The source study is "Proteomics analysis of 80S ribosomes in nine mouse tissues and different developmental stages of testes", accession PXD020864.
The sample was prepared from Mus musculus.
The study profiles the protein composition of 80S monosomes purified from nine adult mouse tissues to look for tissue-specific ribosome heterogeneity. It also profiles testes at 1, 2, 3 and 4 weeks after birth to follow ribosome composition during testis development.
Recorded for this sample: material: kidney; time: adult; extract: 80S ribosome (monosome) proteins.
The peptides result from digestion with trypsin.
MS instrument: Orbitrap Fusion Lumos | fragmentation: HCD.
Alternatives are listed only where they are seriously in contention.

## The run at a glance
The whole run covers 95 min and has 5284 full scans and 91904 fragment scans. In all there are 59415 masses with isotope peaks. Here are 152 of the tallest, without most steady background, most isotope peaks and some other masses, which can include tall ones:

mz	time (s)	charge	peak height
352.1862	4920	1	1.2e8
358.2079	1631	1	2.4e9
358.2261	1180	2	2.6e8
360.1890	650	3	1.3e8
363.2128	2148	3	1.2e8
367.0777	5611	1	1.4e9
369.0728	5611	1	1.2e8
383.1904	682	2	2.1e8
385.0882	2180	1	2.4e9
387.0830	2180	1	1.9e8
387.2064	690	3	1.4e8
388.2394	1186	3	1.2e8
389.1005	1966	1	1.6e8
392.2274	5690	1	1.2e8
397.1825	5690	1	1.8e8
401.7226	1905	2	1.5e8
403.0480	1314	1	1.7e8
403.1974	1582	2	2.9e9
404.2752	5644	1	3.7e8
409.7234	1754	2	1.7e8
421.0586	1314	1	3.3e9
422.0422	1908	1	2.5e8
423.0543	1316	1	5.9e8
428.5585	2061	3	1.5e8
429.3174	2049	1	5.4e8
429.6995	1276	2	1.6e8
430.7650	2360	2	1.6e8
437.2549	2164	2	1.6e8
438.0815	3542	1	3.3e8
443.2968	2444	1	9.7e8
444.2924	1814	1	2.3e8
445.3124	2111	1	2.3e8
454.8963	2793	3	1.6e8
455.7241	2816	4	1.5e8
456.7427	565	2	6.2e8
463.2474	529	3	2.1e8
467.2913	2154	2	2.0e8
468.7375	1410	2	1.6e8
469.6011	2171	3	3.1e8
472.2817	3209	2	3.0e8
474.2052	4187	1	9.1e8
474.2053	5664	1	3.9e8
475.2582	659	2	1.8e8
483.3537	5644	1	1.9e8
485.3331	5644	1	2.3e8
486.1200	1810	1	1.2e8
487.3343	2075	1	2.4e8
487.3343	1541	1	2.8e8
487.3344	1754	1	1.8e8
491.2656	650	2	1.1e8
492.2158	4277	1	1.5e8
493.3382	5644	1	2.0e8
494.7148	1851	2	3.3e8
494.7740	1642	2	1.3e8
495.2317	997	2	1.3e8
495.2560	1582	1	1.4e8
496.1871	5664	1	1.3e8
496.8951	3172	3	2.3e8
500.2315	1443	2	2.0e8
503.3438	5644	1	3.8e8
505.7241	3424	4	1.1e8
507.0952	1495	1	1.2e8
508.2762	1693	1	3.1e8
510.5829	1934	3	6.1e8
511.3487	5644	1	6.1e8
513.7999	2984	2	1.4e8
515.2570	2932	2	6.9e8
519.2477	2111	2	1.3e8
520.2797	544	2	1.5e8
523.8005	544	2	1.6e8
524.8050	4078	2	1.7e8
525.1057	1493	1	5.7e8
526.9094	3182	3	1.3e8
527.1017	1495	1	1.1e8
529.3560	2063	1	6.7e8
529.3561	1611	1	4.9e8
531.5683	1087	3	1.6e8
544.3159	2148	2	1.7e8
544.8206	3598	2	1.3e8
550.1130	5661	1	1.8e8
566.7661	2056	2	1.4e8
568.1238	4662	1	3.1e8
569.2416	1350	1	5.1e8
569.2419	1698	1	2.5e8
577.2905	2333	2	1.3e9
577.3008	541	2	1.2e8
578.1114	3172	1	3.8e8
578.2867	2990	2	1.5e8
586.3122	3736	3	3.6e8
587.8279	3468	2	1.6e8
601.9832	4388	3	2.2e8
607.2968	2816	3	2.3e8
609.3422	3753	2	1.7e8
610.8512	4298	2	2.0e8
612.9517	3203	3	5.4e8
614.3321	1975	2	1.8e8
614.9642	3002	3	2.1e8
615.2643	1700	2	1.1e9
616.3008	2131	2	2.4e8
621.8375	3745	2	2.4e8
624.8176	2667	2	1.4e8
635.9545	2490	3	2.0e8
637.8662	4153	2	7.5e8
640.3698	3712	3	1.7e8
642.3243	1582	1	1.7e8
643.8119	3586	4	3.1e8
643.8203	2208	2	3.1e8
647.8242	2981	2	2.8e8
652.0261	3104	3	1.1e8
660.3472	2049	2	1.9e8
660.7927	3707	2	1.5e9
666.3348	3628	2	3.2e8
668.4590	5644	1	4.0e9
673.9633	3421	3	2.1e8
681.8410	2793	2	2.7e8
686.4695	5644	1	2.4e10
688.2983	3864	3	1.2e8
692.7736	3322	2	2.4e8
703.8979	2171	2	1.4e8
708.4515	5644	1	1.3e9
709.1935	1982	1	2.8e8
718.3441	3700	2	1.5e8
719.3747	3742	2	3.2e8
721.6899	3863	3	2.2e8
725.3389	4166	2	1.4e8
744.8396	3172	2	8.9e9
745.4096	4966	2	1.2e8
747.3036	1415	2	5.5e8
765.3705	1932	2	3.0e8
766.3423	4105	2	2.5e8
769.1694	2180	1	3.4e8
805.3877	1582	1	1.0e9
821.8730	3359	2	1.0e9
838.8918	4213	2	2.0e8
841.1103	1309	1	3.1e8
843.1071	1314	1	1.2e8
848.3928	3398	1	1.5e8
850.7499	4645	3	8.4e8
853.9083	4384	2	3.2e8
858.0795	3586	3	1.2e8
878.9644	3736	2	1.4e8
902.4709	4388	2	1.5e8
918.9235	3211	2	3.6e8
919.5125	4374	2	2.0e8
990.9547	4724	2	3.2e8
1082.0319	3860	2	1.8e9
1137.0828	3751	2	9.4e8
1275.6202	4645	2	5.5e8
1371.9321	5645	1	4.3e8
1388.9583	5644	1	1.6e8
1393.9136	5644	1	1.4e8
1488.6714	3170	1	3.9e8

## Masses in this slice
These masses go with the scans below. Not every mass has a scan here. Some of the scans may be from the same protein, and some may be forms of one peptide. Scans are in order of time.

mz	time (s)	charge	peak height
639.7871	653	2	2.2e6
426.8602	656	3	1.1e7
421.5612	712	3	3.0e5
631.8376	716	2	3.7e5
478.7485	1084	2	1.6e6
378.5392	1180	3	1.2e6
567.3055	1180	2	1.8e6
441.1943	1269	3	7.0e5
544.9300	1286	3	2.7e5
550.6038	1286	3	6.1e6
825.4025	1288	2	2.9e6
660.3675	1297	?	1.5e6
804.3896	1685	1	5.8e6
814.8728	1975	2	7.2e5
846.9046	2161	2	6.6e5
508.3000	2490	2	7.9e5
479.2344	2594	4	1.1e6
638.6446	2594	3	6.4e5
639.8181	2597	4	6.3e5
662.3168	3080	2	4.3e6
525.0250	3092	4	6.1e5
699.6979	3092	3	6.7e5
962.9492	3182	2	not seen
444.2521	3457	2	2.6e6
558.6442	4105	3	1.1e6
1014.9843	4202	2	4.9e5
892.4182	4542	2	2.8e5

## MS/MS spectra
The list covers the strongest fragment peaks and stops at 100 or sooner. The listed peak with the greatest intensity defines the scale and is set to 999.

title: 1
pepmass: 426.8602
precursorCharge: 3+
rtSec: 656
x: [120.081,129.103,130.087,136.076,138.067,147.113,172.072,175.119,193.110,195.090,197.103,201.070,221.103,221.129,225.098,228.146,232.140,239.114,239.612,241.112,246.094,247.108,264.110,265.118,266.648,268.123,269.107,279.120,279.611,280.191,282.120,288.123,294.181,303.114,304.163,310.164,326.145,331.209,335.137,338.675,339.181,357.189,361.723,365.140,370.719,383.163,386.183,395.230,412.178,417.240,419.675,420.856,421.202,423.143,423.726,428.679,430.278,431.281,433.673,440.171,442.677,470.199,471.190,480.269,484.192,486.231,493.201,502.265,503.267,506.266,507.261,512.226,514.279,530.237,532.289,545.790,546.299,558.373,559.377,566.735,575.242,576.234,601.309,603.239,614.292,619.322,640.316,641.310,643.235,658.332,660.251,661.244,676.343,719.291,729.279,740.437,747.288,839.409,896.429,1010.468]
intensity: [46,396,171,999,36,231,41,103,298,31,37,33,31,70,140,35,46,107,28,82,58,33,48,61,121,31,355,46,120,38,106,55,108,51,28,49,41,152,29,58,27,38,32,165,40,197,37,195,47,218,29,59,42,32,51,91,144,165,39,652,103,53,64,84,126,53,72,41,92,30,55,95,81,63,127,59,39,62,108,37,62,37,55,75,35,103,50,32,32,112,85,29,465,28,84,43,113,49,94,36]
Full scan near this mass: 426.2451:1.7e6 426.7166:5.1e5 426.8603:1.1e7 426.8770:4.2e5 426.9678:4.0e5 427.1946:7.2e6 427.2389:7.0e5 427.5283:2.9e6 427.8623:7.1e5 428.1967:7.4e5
Peptide: HMNGYGSHTFK (almost certain)
Fragment matches:
120.081: imm. F
129.103: y1-H2O
130.087: y1-NH3
136.076: imm. Y
147.113: y1
172.072: internal NG
197.103: internal SH-CO
221.103: internal HT-H2O
225.098: internal SH
239.114: internal HT
241.112: a2
264.110: internal GSH-H2O
266.648: y4 2+
269.107: b2
282.120: internal GSH
294.181: y2
303.114: internal MNG
310.164: y5 2+
326.145: internal SHT
335.137: internal NGY
338.675: y6 2+
365.140: b3-H2O
386.183: internal HTF
395.230: y3
412.178: a4
420.856: precursor-H2O 3+
423.143: b4-NH3
433.673: b8-H2O 2+
440.171: b4
442.677: b8 2+
484.192: b9-H2O 2+
493.201: b9 2+
514.279: y4-H2O
532.289: y4
566.735: b10 2+
575.242: a5
601.309: y5-H2O
603.239: b5
619.322: y5
643.235: b6-NH3
658.332: y6-H2O
660.251: b6
676.343: y6
719.291: a7
729.279: b7-H2O
747.288: b7
839.409: y7
896.429: y8
1010.468: y9

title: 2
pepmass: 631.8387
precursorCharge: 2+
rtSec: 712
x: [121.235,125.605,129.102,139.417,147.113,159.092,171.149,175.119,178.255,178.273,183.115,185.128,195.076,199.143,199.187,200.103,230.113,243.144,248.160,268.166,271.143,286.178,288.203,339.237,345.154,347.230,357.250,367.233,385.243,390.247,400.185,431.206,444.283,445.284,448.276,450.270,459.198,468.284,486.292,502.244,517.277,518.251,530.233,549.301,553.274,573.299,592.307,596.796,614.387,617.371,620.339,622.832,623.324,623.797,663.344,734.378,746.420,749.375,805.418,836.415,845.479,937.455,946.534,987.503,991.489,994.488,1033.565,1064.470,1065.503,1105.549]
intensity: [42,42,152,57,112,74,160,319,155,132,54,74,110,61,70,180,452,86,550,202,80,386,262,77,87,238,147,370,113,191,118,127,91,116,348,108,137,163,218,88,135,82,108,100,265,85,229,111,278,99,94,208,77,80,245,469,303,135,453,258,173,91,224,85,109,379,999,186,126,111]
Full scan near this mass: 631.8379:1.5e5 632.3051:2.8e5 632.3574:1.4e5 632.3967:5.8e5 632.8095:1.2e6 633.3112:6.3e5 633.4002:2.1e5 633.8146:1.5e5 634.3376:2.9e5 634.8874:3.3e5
Peptide: TQSTVENLSKR (almost certain)
Fragment matches:
175.119: y1
230.113: b2
390.247: y3
400.185: b4-H2O
617.371: y5
622.832: precursor-H2O 2+
623.324: precursor-NH3 2+
746.420: y6
845.479: y7
946.534: y8
1033.565: y9
Looks chimeric with: AGAAGTSEATSSVR, 2+, precursor 632.81. Ions: b3 200.103, b4 271.143, y5 549.301, y6 620.339, y7 749.375, y8 836.415, y9 937.455, y10 994.488

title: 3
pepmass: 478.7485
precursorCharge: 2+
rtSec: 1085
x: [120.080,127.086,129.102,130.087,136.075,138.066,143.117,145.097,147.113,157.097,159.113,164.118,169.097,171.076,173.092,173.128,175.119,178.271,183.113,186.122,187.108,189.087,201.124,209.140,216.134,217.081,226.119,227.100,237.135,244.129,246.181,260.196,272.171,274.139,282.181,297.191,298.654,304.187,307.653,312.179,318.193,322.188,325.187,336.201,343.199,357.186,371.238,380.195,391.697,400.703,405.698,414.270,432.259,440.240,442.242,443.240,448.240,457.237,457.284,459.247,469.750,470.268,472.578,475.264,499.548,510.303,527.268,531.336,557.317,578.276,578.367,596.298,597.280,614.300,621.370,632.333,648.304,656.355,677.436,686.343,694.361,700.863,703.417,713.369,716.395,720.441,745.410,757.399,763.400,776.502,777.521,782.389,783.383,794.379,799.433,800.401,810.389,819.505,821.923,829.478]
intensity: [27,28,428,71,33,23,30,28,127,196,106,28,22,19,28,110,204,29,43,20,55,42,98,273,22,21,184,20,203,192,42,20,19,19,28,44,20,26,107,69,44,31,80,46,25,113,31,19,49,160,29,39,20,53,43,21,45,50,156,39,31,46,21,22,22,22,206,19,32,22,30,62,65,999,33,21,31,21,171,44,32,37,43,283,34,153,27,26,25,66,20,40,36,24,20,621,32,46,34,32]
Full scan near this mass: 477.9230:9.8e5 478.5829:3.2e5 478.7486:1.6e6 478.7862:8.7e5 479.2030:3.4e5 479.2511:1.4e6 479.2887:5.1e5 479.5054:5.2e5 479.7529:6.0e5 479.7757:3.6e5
Peptide: (+43.01)-LSVSSQHR (highly likely)
Fragment matches:
129.102: a1
157.097: b1
159.113: internal SV-CO
169.097: internal SV-H2O
175.119: y1
187.108: internal SV
216.134: a2
226.119: b2-H2O
244.129: b2
274.139: internal SVS
307.653: y5 2+
312.179: y2
325.187: b3-H2O
343.199: b3
357.186: y6 2+
391.697: b7 2+
400.703: y7 2+
440.240: y3
469.750: precursor-H2O 2+
527.268: y4
596.298: y5-H2O
597.280: y5-NH3
614.300: y5
713.369: y6
782.389: b7
783.383: y7-NH3
800.401: y7

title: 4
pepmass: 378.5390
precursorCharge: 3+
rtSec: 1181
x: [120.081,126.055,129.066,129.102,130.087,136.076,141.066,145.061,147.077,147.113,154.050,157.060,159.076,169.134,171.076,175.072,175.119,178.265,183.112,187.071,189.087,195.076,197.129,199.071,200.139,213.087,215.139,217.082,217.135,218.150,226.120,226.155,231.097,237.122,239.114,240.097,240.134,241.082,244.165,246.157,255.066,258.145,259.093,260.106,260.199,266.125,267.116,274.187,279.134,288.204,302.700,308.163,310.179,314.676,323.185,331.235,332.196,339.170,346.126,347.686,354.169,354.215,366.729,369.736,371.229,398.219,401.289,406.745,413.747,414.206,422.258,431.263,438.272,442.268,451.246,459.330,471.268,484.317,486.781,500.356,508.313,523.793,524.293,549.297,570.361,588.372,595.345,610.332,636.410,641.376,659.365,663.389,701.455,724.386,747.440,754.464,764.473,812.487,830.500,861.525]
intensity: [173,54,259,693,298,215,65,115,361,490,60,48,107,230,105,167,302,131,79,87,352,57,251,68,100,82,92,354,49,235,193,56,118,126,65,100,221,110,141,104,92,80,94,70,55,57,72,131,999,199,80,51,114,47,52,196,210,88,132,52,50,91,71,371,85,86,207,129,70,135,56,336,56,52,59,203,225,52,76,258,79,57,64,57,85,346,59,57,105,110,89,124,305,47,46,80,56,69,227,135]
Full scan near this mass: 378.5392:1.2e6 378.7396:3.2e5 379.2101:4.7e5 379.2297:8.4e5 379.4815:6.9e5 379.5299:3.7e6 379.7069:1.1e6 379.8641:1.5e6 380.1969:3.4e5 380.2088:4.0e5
Peptide: SSEEIEKLAK (almost certain)
Fragment matches:
129.102: y1-H2O
130.087: y1-NH3
147.077: a2
147.113: y1
157.060: b2-H2O
175.072: b2
200.139: y2-H2O
218.150: y2
331.235: y3
346.126: internal SEE
371.229: internal IEK
406.745: y7-H2O 2+
442.268: internal EKLA
459.330: y4
471.268: y8-H2O 2+
484.317: internal IEKL
523.793: y9 2+
524.293: y9 2+ iso1
570.361: y5-H2O
588.372: y5
701.455: y6
812.487: y7-H2O
830.500: y7

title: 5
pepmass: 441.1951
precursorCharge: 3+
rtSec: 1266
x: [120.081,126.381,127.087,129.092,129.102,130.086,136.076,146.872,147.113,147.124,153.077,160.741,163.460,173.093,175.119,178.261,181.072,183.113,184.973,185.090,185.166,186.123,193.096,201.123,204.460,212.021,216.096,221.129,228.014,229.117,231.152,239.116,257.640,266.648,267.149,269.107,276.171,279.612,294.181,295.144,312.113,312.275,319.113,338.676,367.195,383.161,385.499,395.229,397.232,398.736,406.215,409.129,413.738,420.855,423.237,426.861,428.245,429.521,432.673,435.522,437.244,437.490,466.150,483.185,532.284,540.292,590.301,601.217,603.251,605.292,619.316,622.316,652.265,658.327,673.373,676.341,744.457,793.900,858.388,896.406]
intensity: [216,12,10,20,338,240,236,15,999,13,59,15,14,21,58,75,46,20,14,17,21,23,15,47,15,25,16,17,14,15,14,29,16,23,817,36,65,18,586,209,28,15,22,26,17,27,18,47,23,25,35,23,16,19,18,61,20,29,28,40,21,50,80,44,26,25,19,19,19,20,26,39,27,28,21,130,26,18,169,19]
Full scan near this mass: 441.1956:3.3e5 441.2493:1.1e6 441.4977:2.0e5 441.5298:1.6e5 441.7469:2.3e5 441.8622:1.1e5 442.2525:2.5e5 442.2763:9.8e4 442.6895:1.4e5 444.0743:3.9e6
Relative to scan 1, the neutral mass is about 43.00 Da heavier. Shared peaks include that scan's y1, y2, y3, y4, y4 2+, y5, y6 and y6 2+. Shifted by that mass: scan 1's b2 to 312.113.
Peptide: (+43.01)-HMNGYGSHTFK (highly likely)
Fragment matches:
120.081: imm. F
129.102: y1-H2O
130.086: y1-NH3
136.076: imm. Y
147.113: y1
153.077: a1
181.072: b1
239.116: internal HT
257.640: y4-H2O 2+
266.648: y4 2+
276.171: y2-H2O
294.181: y2
312.113: b2
338.676: y6 2+
395.229: y3
409.129: b3-NH3
435.522: precursor-NH3 3+
466.150: b4-NH3
532.284: y4
619.316: y5
658.327: y6-H2O
676.341: y6

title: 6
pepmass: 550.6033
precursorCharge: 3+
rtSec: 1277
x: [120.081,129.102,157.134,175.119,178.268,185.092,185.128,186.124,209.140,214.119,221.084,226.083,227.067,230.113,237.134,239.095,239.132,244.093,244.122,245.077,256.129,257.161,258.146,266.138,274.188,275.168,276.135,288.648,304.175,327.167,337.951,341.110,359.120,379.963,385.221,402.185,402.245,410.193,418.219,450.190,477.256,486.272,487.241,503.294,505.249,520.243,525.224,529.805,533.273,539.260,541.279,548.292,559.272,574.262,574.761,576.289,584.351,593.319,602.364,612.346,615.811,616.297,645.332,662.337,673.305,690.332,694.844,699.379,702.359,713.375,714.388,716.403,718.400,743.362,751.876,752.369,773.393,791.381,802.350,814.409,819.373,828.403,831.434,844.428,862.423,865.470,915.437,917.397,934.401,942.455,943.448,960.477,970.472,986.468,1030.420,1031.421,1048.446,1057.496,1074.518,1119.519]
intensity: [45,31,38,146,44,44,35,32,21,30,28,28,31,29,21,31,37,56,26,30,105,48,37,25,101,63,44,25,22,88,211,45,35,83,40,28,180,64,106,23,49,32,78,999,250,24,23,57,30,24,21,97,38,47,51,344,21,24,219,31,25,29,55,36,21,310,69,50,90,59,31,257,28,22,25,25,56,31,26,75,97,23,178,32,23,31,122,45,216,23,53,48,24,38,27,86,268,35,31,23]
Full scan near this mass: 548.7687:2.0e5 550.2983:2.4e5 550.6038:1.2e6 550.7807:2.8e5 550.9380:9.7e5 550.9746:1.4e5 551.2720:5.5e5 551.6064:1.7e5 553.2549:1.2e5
Peptide: RFNSANEDNVTQVR (almost certain)
Fragment matches:
120.081: imm. F
175.119: y1
186.124: internal NV-CO
214.119: internal NV
226.083: internal NE-H2O
227.067: internal ED-H2O
230.113: internal TQ
244.093: internal NE
244.122: b4-H2O 2+
245.077: internal ED
257.161: y2-NH3
274.188: y2
288.648: b5 2+
304.175: b2
341.110: internal NED-H2O
359.120: internal NED
385.221: y3-NH3
402.245: y3
410.193: b7 2+
418.219: b3
477.256: a4
486.272: y4-NH3
487.241: b4-H2O
503.294: y4
505.249: b4
548.292: a5
574.262: b10 2+
574.761: b10 2+ iso1
576.289: b5
584.351: y5-H2O
602.364: y5
662.337: a6
673.305: b6-NH3
690.332: b6
699.379: y6-NH3
716.403: y6
791.381: a7
802.350: b7-NH3
814.409: y7-NH3
819.373: b7
831.434: y7
934.401: b8
942.455: y8-H2O
943.448: y8-NH3
960.477: y8
1031.421: b9-NH3
1048.446: b9
1057.496: y9-NH3
1074.518: y9

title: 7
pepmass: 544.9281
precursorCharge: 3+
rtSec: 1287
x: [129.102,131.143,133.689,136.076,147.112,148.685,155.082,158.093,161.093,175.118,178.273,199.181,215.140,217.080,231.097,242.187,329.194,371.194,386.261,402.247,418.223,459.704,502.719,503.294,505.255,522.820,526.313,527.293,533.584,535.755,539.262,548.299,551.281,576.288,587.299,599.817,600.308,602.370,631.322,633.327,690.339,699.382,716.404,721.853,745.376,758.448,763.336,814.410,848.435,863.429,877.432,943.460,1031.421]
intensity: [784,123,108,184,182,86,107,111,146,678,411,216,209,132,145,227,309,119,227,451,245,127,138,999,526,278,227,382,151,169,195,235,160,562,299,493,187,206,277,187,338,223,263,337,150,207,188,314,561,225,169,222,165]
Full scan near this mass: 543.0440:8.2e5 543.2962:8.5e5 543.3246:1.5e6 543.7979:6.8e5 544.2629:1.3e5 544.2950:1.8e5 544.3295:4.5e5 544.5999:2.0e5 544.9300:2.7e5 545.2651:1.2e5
Relative to scan 6, this peptide measures about 17.03 Da lighter. Recurring here: that scan's b3, b4, b5, b6, y1, y3, y4 and y5. Moved by the same mass: scan 6's b9 to 1031.421, y6 to 699.382, y7 to 814.410, y8 to 943.460.
Peptide: RFNSANEDN(-17.03)VTQVR (more likely than not)
Fragment matches:
158.093: y1-NH3
175.118: y1
402.247: y3
418.223: b3
503.294: y4
505.255: b4
539.262: precursor-NH3 3+
548.299: a5
576.288: b5
602.370: y5
690.339: b6
699.382: y6
814.410: y7
943.460: y8
1031.421: b9

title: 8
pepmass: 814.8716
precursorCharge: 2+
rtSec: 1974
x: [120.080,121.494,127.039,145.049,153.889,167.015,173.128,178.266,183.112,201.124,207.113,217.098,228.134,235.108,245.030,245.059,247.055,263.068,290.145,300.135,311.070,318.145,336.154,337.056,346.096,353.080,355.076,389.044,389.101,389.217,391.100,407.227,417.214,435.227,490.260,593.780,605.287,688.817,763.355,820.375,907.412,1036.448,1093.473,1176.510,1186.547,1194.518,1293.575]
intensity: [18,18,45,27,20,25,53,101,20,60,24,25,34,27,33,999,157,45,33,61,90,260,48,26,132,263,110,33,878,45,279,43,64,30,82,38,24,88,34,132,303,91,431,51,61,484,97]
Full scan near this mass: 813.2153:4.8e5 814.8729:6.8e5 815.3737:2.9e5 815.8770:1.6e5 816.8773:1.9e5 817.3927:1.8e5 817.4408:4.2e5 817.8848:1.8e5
Peptide: FSTVTGESGSADTVRD (almost certain)
Fragment matches:
120.080: imm. F
207.113: a2
217.098: b2-H2O
235.108: b2
290.145: y2
318.145: b3-H2O
336.154: b3
389.217: y3
407.227: a4
417.214: b4-H2O
435.227: b4
490.260: y4
605.287: y5
688.817: y14-H2O 2+
763.355: y7
820.375: y8
907.412: y9
1036.448: y10
1093.473: y11
1176.510: y12-H2O
1194.518: y12
1293.575: y13

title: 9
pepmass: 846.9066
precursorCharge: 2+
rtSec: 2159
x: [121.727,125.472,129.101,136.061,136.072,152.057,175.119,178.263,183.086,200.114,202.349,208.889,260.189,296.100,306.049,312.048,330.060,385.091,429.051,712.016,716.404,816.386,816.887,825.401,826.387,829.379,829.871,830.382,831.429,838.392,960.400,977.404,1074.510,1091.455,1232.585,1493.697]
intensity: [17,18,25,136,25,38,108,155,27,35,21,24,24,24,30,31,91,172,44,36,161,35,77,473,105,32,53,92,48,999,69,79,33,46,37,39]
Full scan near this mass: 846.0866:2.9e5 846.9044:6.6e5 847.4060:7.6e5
Against scan 6, the neutral mass is about 43.01 Da heavier. The peaks in common include that scan's y1, y6, y7 and y9. Moved by the same mass: scan 6's b8 to 977.404, b9 to 1091.455.
Peptide: (+43.01)-RFNSANEDNVTQVR (highly likely)
Fragment matches:
175.119: y1
200.114: b1
716.404: y6
831.429: y7
838.392: precursor-NH3 2+
977.404: b8
1074.510: y9
1091.455: b9
1232.585: y11
1493.697: y13

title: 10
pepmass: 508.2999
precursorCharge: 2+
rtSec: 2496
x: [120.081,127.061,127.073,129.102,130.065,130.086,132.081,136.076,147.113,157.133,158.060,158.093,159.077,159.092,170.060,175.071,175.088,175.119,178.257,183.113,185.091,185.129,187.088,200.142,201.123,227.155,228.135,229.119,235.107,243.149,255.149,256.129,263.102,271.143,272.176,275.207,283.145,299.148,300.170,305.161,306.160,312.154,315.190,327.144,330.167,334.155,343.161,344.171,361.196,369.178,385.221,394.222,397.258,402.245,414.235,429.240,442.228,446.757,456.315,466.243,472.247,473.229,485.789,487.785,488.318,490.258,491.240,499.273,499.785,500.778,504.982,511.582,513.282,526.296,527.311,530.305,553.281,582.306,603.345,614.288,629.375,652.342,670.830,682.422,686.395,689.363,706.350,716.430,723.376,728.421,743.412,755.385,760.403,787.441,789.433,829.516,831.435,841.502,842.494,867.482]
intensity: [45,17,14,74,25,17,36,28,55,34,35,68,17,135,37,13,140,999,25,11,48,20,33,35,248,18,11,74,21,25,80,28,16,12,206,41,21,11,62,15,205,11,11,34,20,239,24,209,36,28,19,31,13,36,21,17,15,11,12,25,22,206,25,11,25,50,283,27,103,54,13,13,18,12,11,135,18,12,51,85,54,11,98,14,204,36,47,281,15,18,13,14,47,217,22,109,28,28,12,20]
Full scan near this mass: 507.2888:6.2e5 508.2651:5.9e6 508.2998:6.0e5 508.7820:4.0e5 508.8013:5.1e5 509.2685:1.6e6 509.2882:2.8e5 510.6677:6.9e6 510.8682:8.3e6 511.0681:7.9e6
Peptide: WLLDNVKK (almost certain)
Fragment matches:
129.102: y1-H2O
130.086: y1-NH3
147.113: y1
159.092: imm. W
272.176: a2
275.207: y2
300.170: b2
488.318: y4
499.785: precursor-NH3 2+
603.345: y5
716.430: y6
723.376: b6-H2O
829.516: y7

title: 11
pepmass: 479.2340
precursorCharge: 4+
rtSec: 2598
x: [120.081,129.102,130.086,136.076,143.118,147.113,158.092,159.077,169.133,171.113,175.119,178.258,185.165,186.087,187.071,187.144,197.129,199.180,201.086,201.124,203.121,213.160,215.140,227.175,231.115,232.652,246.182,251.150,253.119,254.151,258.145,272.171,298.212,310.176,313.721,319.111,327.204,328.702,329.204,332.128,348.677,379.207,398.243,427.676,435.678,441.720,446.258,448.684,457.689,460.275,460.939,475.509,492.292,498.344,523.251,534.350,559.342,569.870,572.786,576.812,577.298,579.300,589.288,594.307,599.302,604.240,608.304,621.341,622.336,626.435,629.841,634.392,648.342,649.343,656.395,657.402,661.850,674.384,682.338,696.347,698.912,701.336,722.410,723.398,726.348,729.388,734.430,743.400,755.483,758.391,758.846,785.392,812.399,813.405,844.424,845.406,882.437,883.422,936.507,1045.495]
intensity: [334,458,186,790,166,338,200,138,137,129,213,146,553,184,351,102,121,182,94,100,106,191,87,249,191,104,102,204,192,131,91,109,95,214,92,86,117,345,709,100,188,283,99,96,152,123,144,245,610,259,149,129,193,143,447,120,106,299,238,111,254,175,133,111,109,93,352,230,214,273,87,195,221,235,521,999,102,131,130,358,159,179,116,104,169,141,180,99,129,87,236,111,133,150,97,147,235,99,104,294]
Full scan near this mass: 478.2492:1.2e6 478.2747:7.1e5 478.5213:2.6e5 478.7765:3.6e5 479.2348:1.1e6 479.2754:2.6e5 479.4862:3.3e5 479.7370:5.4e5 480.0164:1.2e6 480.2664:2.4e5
Peptide: LVNADGEAVYC(+57.02)KFHYK (almost certain)
Fragment matches:
120.081: imm. F
129.102: y1-H2O
130.086: y1-NH3
136.076: imm. Y
147.113: y1
185.165: a2
213.160: b2
310.176: y2
327.204: b3
398.243: b4
441.720: y6 2+
523.251: y7 2+
572.786: y8 2+
594.307: y4
608.304: y9 2+
701.336: y11 2+
722.410: y5
758.846: y12 2+
882.437: y6
1045.495: y7
Looks chimeric with: IHQIEYAMEAVK, 3+, precursor 477.91. Ions: y2 246.182, b2 251.150, b3 379.207, b4 492.292, b5 621.341, y6 648.342

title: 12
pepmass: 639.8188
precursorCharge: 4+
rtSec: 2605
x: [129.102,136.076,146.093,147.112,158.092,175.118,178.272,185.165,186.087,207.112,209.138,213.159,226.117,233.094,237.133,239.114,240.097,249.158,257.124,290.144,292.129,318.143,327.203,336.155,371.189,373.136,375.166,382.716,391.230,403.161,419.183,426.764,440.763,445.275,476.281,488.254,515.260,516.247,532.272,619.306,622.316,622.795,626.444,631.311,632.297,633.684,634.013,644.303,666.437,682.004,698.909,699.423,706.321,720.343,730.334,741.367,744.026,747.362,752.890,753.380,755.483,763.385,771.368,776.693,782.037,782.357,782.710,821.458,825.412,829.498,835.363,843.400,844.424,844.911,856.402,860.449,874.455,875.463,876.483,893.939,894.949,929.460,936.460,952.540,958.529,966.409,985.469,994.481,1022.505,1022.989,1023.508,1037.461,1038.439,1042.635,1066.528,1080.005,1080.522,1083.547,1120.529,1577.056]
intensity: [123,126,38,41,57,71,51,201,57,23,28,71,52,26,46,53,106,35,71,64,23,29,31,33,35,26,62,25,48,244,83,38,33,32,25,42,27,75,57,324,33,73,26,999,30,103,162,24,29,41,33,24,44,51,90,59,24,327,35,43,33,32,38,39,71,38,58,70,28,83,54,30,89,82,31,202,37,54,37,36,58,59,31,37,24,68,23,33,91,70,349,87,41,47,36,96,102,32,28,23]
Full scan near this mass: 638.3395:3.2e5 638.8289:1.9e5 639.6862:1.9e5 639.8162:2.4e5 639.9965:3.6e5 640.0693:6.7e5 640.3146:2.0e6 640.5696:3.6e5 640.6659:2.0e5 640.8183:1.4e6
Compared with scan 11, the neutral mass is about 642.34 Da heavier. Shared peaks include that scan's b2, b3 and y1. Moved by the same mass, divided by the ion's charge: that scan's y7 2+ to 844.424 (y13 2+ here), y8 2+ to 893.939 (y14 2+ here), y9 2+ to 929.460 (y15 2+ here), y11 2+ to 1022.505 (y17 2+ here), y12 2+ to 1080.005 (y18 2+ here).
Peptide: LVNADGEAVYC(+57.02)KFHYKTDQGIK (highly likely)
Fragment matches:
129.102: y1-H2O
136.076: imm. Y
147.112: y1
185.165: a2
213.159: b2
327.203: b3
445.275: y4
682.004: y17 3+
720.343: y18 3+
744.026: y19 3+
747.362: b19 3+
782.037: y20 3+
844.424: y13 2+
893.939: y14 2+
929.460: y15 2+
985.469: y16-NH3 2+
1022.505: y17 2+
1080.005: y18 2+
1120.529: b19 2+
Looks chimeric with: QQYLQSIEDR, 2+, precursor 640.32. Ions: y1 175.118, b2 257.124, y2 290.144, y4 532.272, y5 619.306, y7 860.449, y8 1023.508

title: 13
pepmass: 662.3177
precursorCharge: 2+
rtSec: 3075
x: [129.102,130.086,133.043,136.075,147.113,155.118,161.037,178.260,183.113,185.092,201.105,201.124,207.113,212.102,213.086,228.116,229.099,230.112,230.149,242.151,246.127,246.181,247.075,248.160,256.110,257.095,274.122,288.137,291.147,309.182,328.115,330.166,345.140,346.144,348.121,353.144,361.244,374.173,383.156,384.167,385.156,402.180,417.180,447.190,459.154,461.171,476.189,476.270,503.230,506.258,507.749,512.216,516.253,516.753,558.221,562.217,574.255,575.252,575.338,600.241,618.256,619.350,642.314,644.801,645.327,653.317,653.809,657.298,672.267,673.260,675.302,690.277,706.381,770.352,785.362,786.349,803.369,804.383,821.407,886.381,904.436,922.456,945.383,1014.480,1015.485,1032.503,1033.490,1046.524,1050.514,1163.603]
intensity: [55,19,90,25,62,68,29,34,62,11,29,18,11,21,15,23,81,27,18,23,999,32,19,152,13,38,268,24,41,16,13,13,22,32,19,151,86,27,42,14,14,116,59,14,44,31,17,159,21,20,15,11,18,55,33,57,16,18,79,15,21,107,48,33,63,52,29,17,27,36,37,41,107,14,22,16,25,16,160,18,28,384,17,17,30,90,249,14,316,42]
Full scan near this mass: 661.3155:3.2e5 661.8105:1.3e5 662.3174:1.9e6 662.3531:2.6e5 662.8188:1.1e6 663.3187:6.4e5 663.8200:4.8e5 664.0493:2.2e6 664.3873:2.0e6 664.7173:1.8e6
Peptide: C(+57.02)LQTDMVDITK (almost certain)
Fragment matches:
129.102: y1-H2O
130.086: y1-NH3
133.043: a1
147.113: y1
212.102: internal QT-H2O
230.112: internal QT
230.149: y2-H2O
242.151: internal LQ
246.127: a2
247.075: internal DM
248.160: y2
256.110: b2-H2O
274.122: b2
330.166: internal DIT
345.140: internal QTD
346.144: internal DMV
348.121: internal TDM
361.244: y3
384.167: b3-H2O
385.156: b3-NH3
402.180: b3
447.190: internal TDMV
461.171: internal DMVD
476.270: y4
503.230: b4
516.753: y9-H2O 2+
575.338: y5
600.241: b5-H2O
618.256: b5
653.317: precursor-H2O 2+
653.809: precursor-NH3 2+
706.381: y6
804.383: y7-NH3
821.407: y7
904.436: y8-H2O
922.456: y8
945.383: b8-H2O
1032.503: y9-H2O
1033.490: y9-NH3
1050.514: y9
1163.603: y10

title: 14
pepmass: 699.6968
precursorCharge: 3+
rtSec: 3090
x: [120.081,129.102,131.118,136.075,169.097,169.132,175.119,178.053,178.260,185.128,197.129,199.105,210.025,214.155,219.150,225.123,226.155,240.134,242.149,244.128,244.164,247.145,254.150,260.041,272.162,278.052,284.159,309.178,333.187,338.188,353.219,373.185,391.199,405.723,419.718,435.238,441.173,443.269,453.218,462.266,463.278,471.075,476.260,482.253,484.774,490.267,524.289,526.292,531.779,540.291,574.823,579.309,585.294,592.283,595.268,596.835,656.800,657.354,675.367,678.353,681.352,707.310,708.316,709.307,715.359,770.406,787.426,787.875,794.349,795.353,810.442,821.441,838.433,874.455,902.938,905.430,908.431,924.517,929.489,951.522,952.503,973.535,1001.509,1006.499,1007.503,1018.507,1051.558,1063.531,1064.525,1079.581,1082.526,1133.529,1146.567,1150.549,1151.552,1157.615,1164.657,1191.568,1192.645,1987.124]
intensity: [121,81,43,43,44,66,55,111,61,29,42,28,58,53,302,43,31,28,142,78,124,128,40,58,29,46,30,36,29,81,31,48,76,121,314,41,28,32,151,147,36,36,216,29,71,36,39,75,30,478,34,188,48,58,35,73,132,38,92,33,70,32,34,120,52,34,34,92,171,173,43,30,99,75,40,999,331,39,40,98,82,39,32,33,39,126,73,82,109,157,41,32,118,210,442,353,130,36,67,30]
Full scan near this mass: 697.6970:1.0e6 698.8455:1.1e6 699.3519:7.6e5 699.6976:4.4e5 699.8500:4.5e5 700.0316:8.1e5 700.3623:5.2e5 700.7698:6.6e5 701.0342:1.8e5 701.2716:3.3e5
Peptide: HRLGPNYLQIPVNC(+57.02)PYR (almost certain)
Fragment matches:
136.075: imm. Y
175.119: y1
272.162: b5-H2O 2+
338.188: y2
419.718: b7 2+
435.238: y3
453.218: y7 2+
476.260: b8 2+
531.779: b9-NH3 2+
540.291: b9 2+
595.268: y4
596.835: b10 2+
657.354: b6-H2O
675.367: b6
709.307: y5
810.442: a7
838.433: b7
905.430: y7
951.522: b8
1018.507: y8
1079.581: b9
1146.567: y9
1164.657: a10
1192.645: b10
Looks chimeric with: FVSGVLSDQMSAR, 2+, precursor 698.85. Ions: b2 247.145, y3 333.187, b4 391.199, b5 490.267, y6 707.310, y7 794.349, y9 1006.499, y11 1150.549

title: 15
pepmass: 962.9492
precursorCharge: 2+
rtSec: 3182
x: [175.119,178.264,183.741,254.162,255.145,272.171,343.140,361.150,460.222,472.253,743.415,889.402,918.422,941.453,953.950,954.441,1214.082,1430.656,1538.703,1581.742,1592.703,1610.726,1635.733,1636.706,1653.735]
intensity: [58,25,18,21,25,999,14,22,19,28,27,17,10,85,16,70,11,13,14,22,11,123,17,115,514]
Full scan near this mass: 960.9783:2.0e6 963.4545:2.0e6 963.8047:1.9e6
Peptide: (+43.01)-FSTVTGESGSADTVRDPR (less likely)
Fragment matches:
175.119: y1
254.162: y2-H2O
255.145: y2-NH3
272.171: y2
361.150: b3-H2O
460.222: b4-H2O
472.253: internal DTVR
743.415: y6
953.950: precursor-H2O 2+
954.441: precursor-NH3 2+
1430.656: y14-NH3
1538.703: b15
1635.733: b16-H2O
1636.706: b16-NH3
1653.735: b16

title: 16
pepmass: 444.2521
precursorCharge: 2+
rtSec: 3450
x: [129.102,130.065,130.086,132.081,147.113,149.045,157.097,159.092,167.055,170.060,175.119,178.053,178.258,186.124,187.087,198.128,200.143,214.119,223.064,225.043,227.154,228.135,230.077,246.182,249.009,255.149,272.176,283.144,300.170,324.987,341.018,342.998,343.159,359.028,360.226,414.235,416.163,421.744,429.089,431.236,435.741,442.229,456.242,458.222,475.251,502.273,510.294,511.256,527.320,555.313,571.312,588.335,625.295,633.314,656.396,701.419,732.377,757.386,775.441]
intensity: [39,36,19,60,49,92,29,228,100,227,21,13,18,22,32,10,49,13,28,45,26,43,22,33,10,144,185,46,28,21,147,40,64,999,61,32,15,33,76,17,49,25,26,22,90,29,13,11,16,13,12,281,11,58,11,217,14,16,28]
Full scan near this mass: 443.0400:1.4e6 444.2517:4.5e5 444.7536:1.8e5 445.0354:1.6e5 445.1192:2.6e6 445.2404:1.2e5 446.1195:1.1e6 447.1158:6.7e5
Relative to scan 10, this peptide measures about 128.10 Da lighter. Shared peaks include that scan's b2 and y1. Shifted by that mass: that scan's y4 to 360.226 (y3 here), y5 to 475.251 (y4 here), y6 to 588.335 (y5 here), y7 to 701.419 (y6 here).
Peptide: WLLDNVK (almost certain)
Fragment matches:
129.102: y1-H2O
130.086: y1-NH3
147.113: y1
159.092: imm. W
246.182: y2
272.176: a2
300.170: b2
343.159: internal LDN
360.226: y3
435.741: precursor-NH3 2+
442.229: internal LDNV
456.242: internal LLDN
458.222: y4-NH3
475.251: y4
571.312: y5-NH3
588.335: y5
625.295: b5-NH3
701.419: y6

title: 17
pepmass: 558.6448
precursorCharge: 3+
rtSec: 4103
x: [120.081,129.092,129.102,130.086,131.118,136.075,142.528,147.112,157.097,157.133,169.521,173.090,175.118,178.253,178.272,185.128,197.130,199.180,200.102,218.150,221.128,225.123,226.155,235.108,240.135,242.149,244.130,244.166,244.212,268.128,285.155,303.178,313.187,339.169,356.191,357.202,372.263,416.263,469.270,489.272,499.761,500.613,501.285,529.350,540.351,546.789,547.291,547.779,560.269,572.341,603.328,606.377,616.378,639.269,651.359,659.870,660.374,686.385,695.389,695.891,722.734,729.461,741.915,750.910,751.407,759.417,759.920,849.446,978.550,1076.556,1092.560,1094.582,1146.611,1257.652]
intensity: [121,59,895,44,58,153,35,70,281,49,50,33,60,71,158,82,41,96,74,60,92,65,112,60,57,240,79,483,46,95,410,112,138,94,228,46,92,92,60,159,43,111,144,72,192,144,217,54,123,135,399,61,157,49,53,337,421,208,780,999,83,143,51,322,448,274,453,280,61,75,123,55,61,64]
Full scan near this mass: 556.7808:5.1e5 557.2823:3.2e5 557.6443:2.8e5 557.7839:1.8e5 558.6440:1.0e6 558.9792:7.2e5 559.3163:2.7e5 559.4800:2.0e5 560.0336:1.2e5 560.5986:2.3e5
Peptide: (+43.01)-IQALLDKYNAEKPK (more likely than not)
Fragment matches:
129.102: a1
130.086: y1-NH3
136.075: imm. Y
147.112: y1
157.097: b1
157.133: internal AL-CO
185.128: internal AL
200.102: internal QA
226.155: y2-H2O
242.149: y4-H2O 2+
244.130: internal DK
244.166: y2
268.128: b2-NH3
285.155: b2
313.187: internal QAL
339.169: b3-NH3
356.191: b3
372.263: y3
469.270: b4
489.272: y8 2+
546.789: y9 2+
572.341: y5
603.328: y10 2+
651.359: y11-NH3 2+
659.870: y11 2+
660.374: y11 2+ iso1
686.385: y6
695.389: y12 2+
695.891: y12 2+ iso1
750.910: y13-NH3 2+
751.407: y13-NH3 2+ iso1
759.417: y13 2+
759.920: y13 2+ iso1
849.446: y7
1092.560: y9

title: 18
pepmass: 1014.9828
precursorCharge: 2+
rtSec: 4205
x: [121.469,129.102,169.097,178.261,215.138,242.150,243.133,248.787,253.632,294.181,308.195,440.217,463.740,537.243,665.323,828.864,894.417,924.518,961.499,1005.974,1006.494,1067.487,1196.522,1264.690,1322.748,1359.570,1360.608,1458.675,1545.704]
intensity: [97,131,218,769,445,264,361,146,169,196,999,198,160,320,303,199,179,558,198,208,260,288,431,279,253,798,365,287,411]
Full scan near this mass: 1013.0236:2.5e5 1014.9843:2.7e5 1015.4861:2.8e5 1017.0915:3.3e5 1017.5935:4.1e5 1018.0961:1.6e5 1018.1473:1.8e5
Peptide: EILQSVYEC(+57.02)IEKTC(+57.02)EK (almost certain)
Fragment matches:
129.102: y1-H2O
215.138: a2
242.150: internal LQ
243.133: b2
537.243: y4
665.323: y5
828.864: y13-NH3 2+
1005.974: precursor-H2O 2+
1067.487: y8
1196.522: y9
1359.570: y10
1458.675: y11
1545.704: y12

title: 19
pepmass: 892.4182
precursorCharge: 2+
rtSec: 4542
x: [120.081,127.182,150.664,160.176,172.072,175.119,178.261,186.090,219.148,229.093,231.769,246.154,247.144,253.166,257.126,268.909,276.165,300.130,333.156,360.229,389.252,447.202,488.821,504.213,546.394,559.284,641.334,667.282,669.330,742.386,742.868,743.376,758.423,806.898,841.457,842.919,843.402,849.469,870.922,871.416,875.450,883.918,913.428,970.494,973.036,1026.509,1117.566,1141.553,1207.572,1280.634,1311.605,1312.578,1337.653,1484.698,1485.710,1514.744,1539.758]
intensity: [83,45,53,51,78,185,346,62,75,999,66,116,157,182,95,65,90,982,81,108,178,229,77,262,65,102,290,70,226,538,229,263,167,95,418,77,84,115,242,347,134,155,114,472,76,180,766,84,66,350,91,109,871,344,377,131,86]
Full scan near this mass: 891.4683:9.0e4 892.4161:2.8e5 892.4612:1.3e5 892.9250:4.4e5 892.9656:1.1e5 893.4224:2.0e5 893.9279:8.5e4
Peptide: (+43.01)-GAGAFGYFEVTHDITR (highly likely)
Fragment matches:
120.081: imm. F
172.072: b2
175.119: y1
229.093: b3
276.165: y2
300.130: b4
333.156: internal GAFG
389.252: y3
447.202: b5
504.213: b6
559.284: y9 2+
641.334: y5
667.282: b7
669.330: y11 2+
742.386: y6
742.868: y12 2+
743.376: y12 2+ iso1
806.898: y14 2+
841.457: y7
883.918: precursor-NH3 2+
970.494: y8
1117.566: y9
1280.634: y10
1337.653: y11
1484.698: y12
1485.710: y12 iso1

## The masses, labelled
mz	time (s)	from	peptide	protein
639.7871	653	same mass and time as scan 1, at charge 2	HMNGYGSHTFK	Cat
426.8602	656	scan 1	HMNGYGSHTFK	Cat
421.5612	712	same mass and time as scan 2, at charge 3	TQSTVENLSKR	Gk
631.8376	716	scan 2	TQSTVENLSKR	Gk
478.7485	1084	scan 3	(+43.01)-LSVSSQHR	Nat8f1 (or a close relative)
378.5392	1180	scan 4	SSEEIEKLAK	Gk
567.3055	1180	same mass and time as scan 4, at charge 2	SSEEIEKLAK	Gk
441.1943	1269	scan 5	(+43.01)-HMNGYGSHTFK	Cat
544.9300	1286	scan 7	RFNSANEDN(-17.03)VTQVR (uncertain)	Cat, if the peptide is right
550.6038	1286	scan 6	RFNSANEDNVTQVR	Cat
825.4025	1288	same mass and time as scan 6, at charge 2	RFNSANEDNVTQVR	Cat
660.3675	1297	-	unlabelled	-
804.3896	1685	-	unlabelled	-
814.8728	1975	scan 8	FSTVTGESGSADTVRD	Cat
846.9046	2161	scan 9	(+43.01)-RFNSANEDNVTQVR	Cat
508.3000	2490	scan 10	WLLDNVKK	Gk
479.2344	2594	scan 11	LVNADGEAVYC(+57.02)KFHYK	Cat
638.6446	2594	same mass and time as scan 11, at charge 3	LVNADGEAVYC(+57.02)KFHYK	Cat
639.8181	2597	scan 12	LVNADGEAVYC(+57.02)KFHYKTDQGIK	Cat
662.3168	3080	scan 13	C(+57.02)LQTDMVDITK	Nat8f1
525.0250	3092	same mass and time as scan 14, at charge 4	HRLGPNYLQIPVNC(+57.02)PYR	Cat
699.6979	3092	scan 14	HRLGPNYLQIPVNC(+57.02)PYR	Cat
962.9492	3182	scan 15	(+43.01)-FSTVTGESGSADTVRDPR (only a guess)	Cat, if the peptide is right
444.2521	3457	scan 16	WLLDNVK	Gk
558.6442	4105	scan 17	(+43.01)-IQALLDKYNAEKPK (uncertain)	Cat, if the peptide is right
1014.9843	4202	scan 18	EILQSVYEC(+57.02)IEKTC(+57.02)EK	Gk
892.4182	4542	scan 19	(+43.01)-GAGAFGYFEVTHDITR	Cat

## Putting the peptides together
- Scans 1, 5, 6, 8, 9, 11, 12, 14 and 19: 7 peptides of Catalase (Cat, P24270). These scans cover residues 78-93, 113-128, 211-243, 364-380 and 431-444 of its 527 residues. Scans 7, 15 and 17 may belong here too.
- Scans 2, 4, 10, 16 and 18: 5 peptides of Glycerol kinase (Gk, Q64516). These scans cover residues 59-74, 119-129, 156-163 and 347-356 of its 559 residues.
- Scans 3 and 13: 2 peptides of N-acetyltransferase 8F1 (Nat8f1, Q9JIZ0). These scans cover residues 89-99 and 142-149 of its 222 residues. 1 of the peptides could also come from a close relative.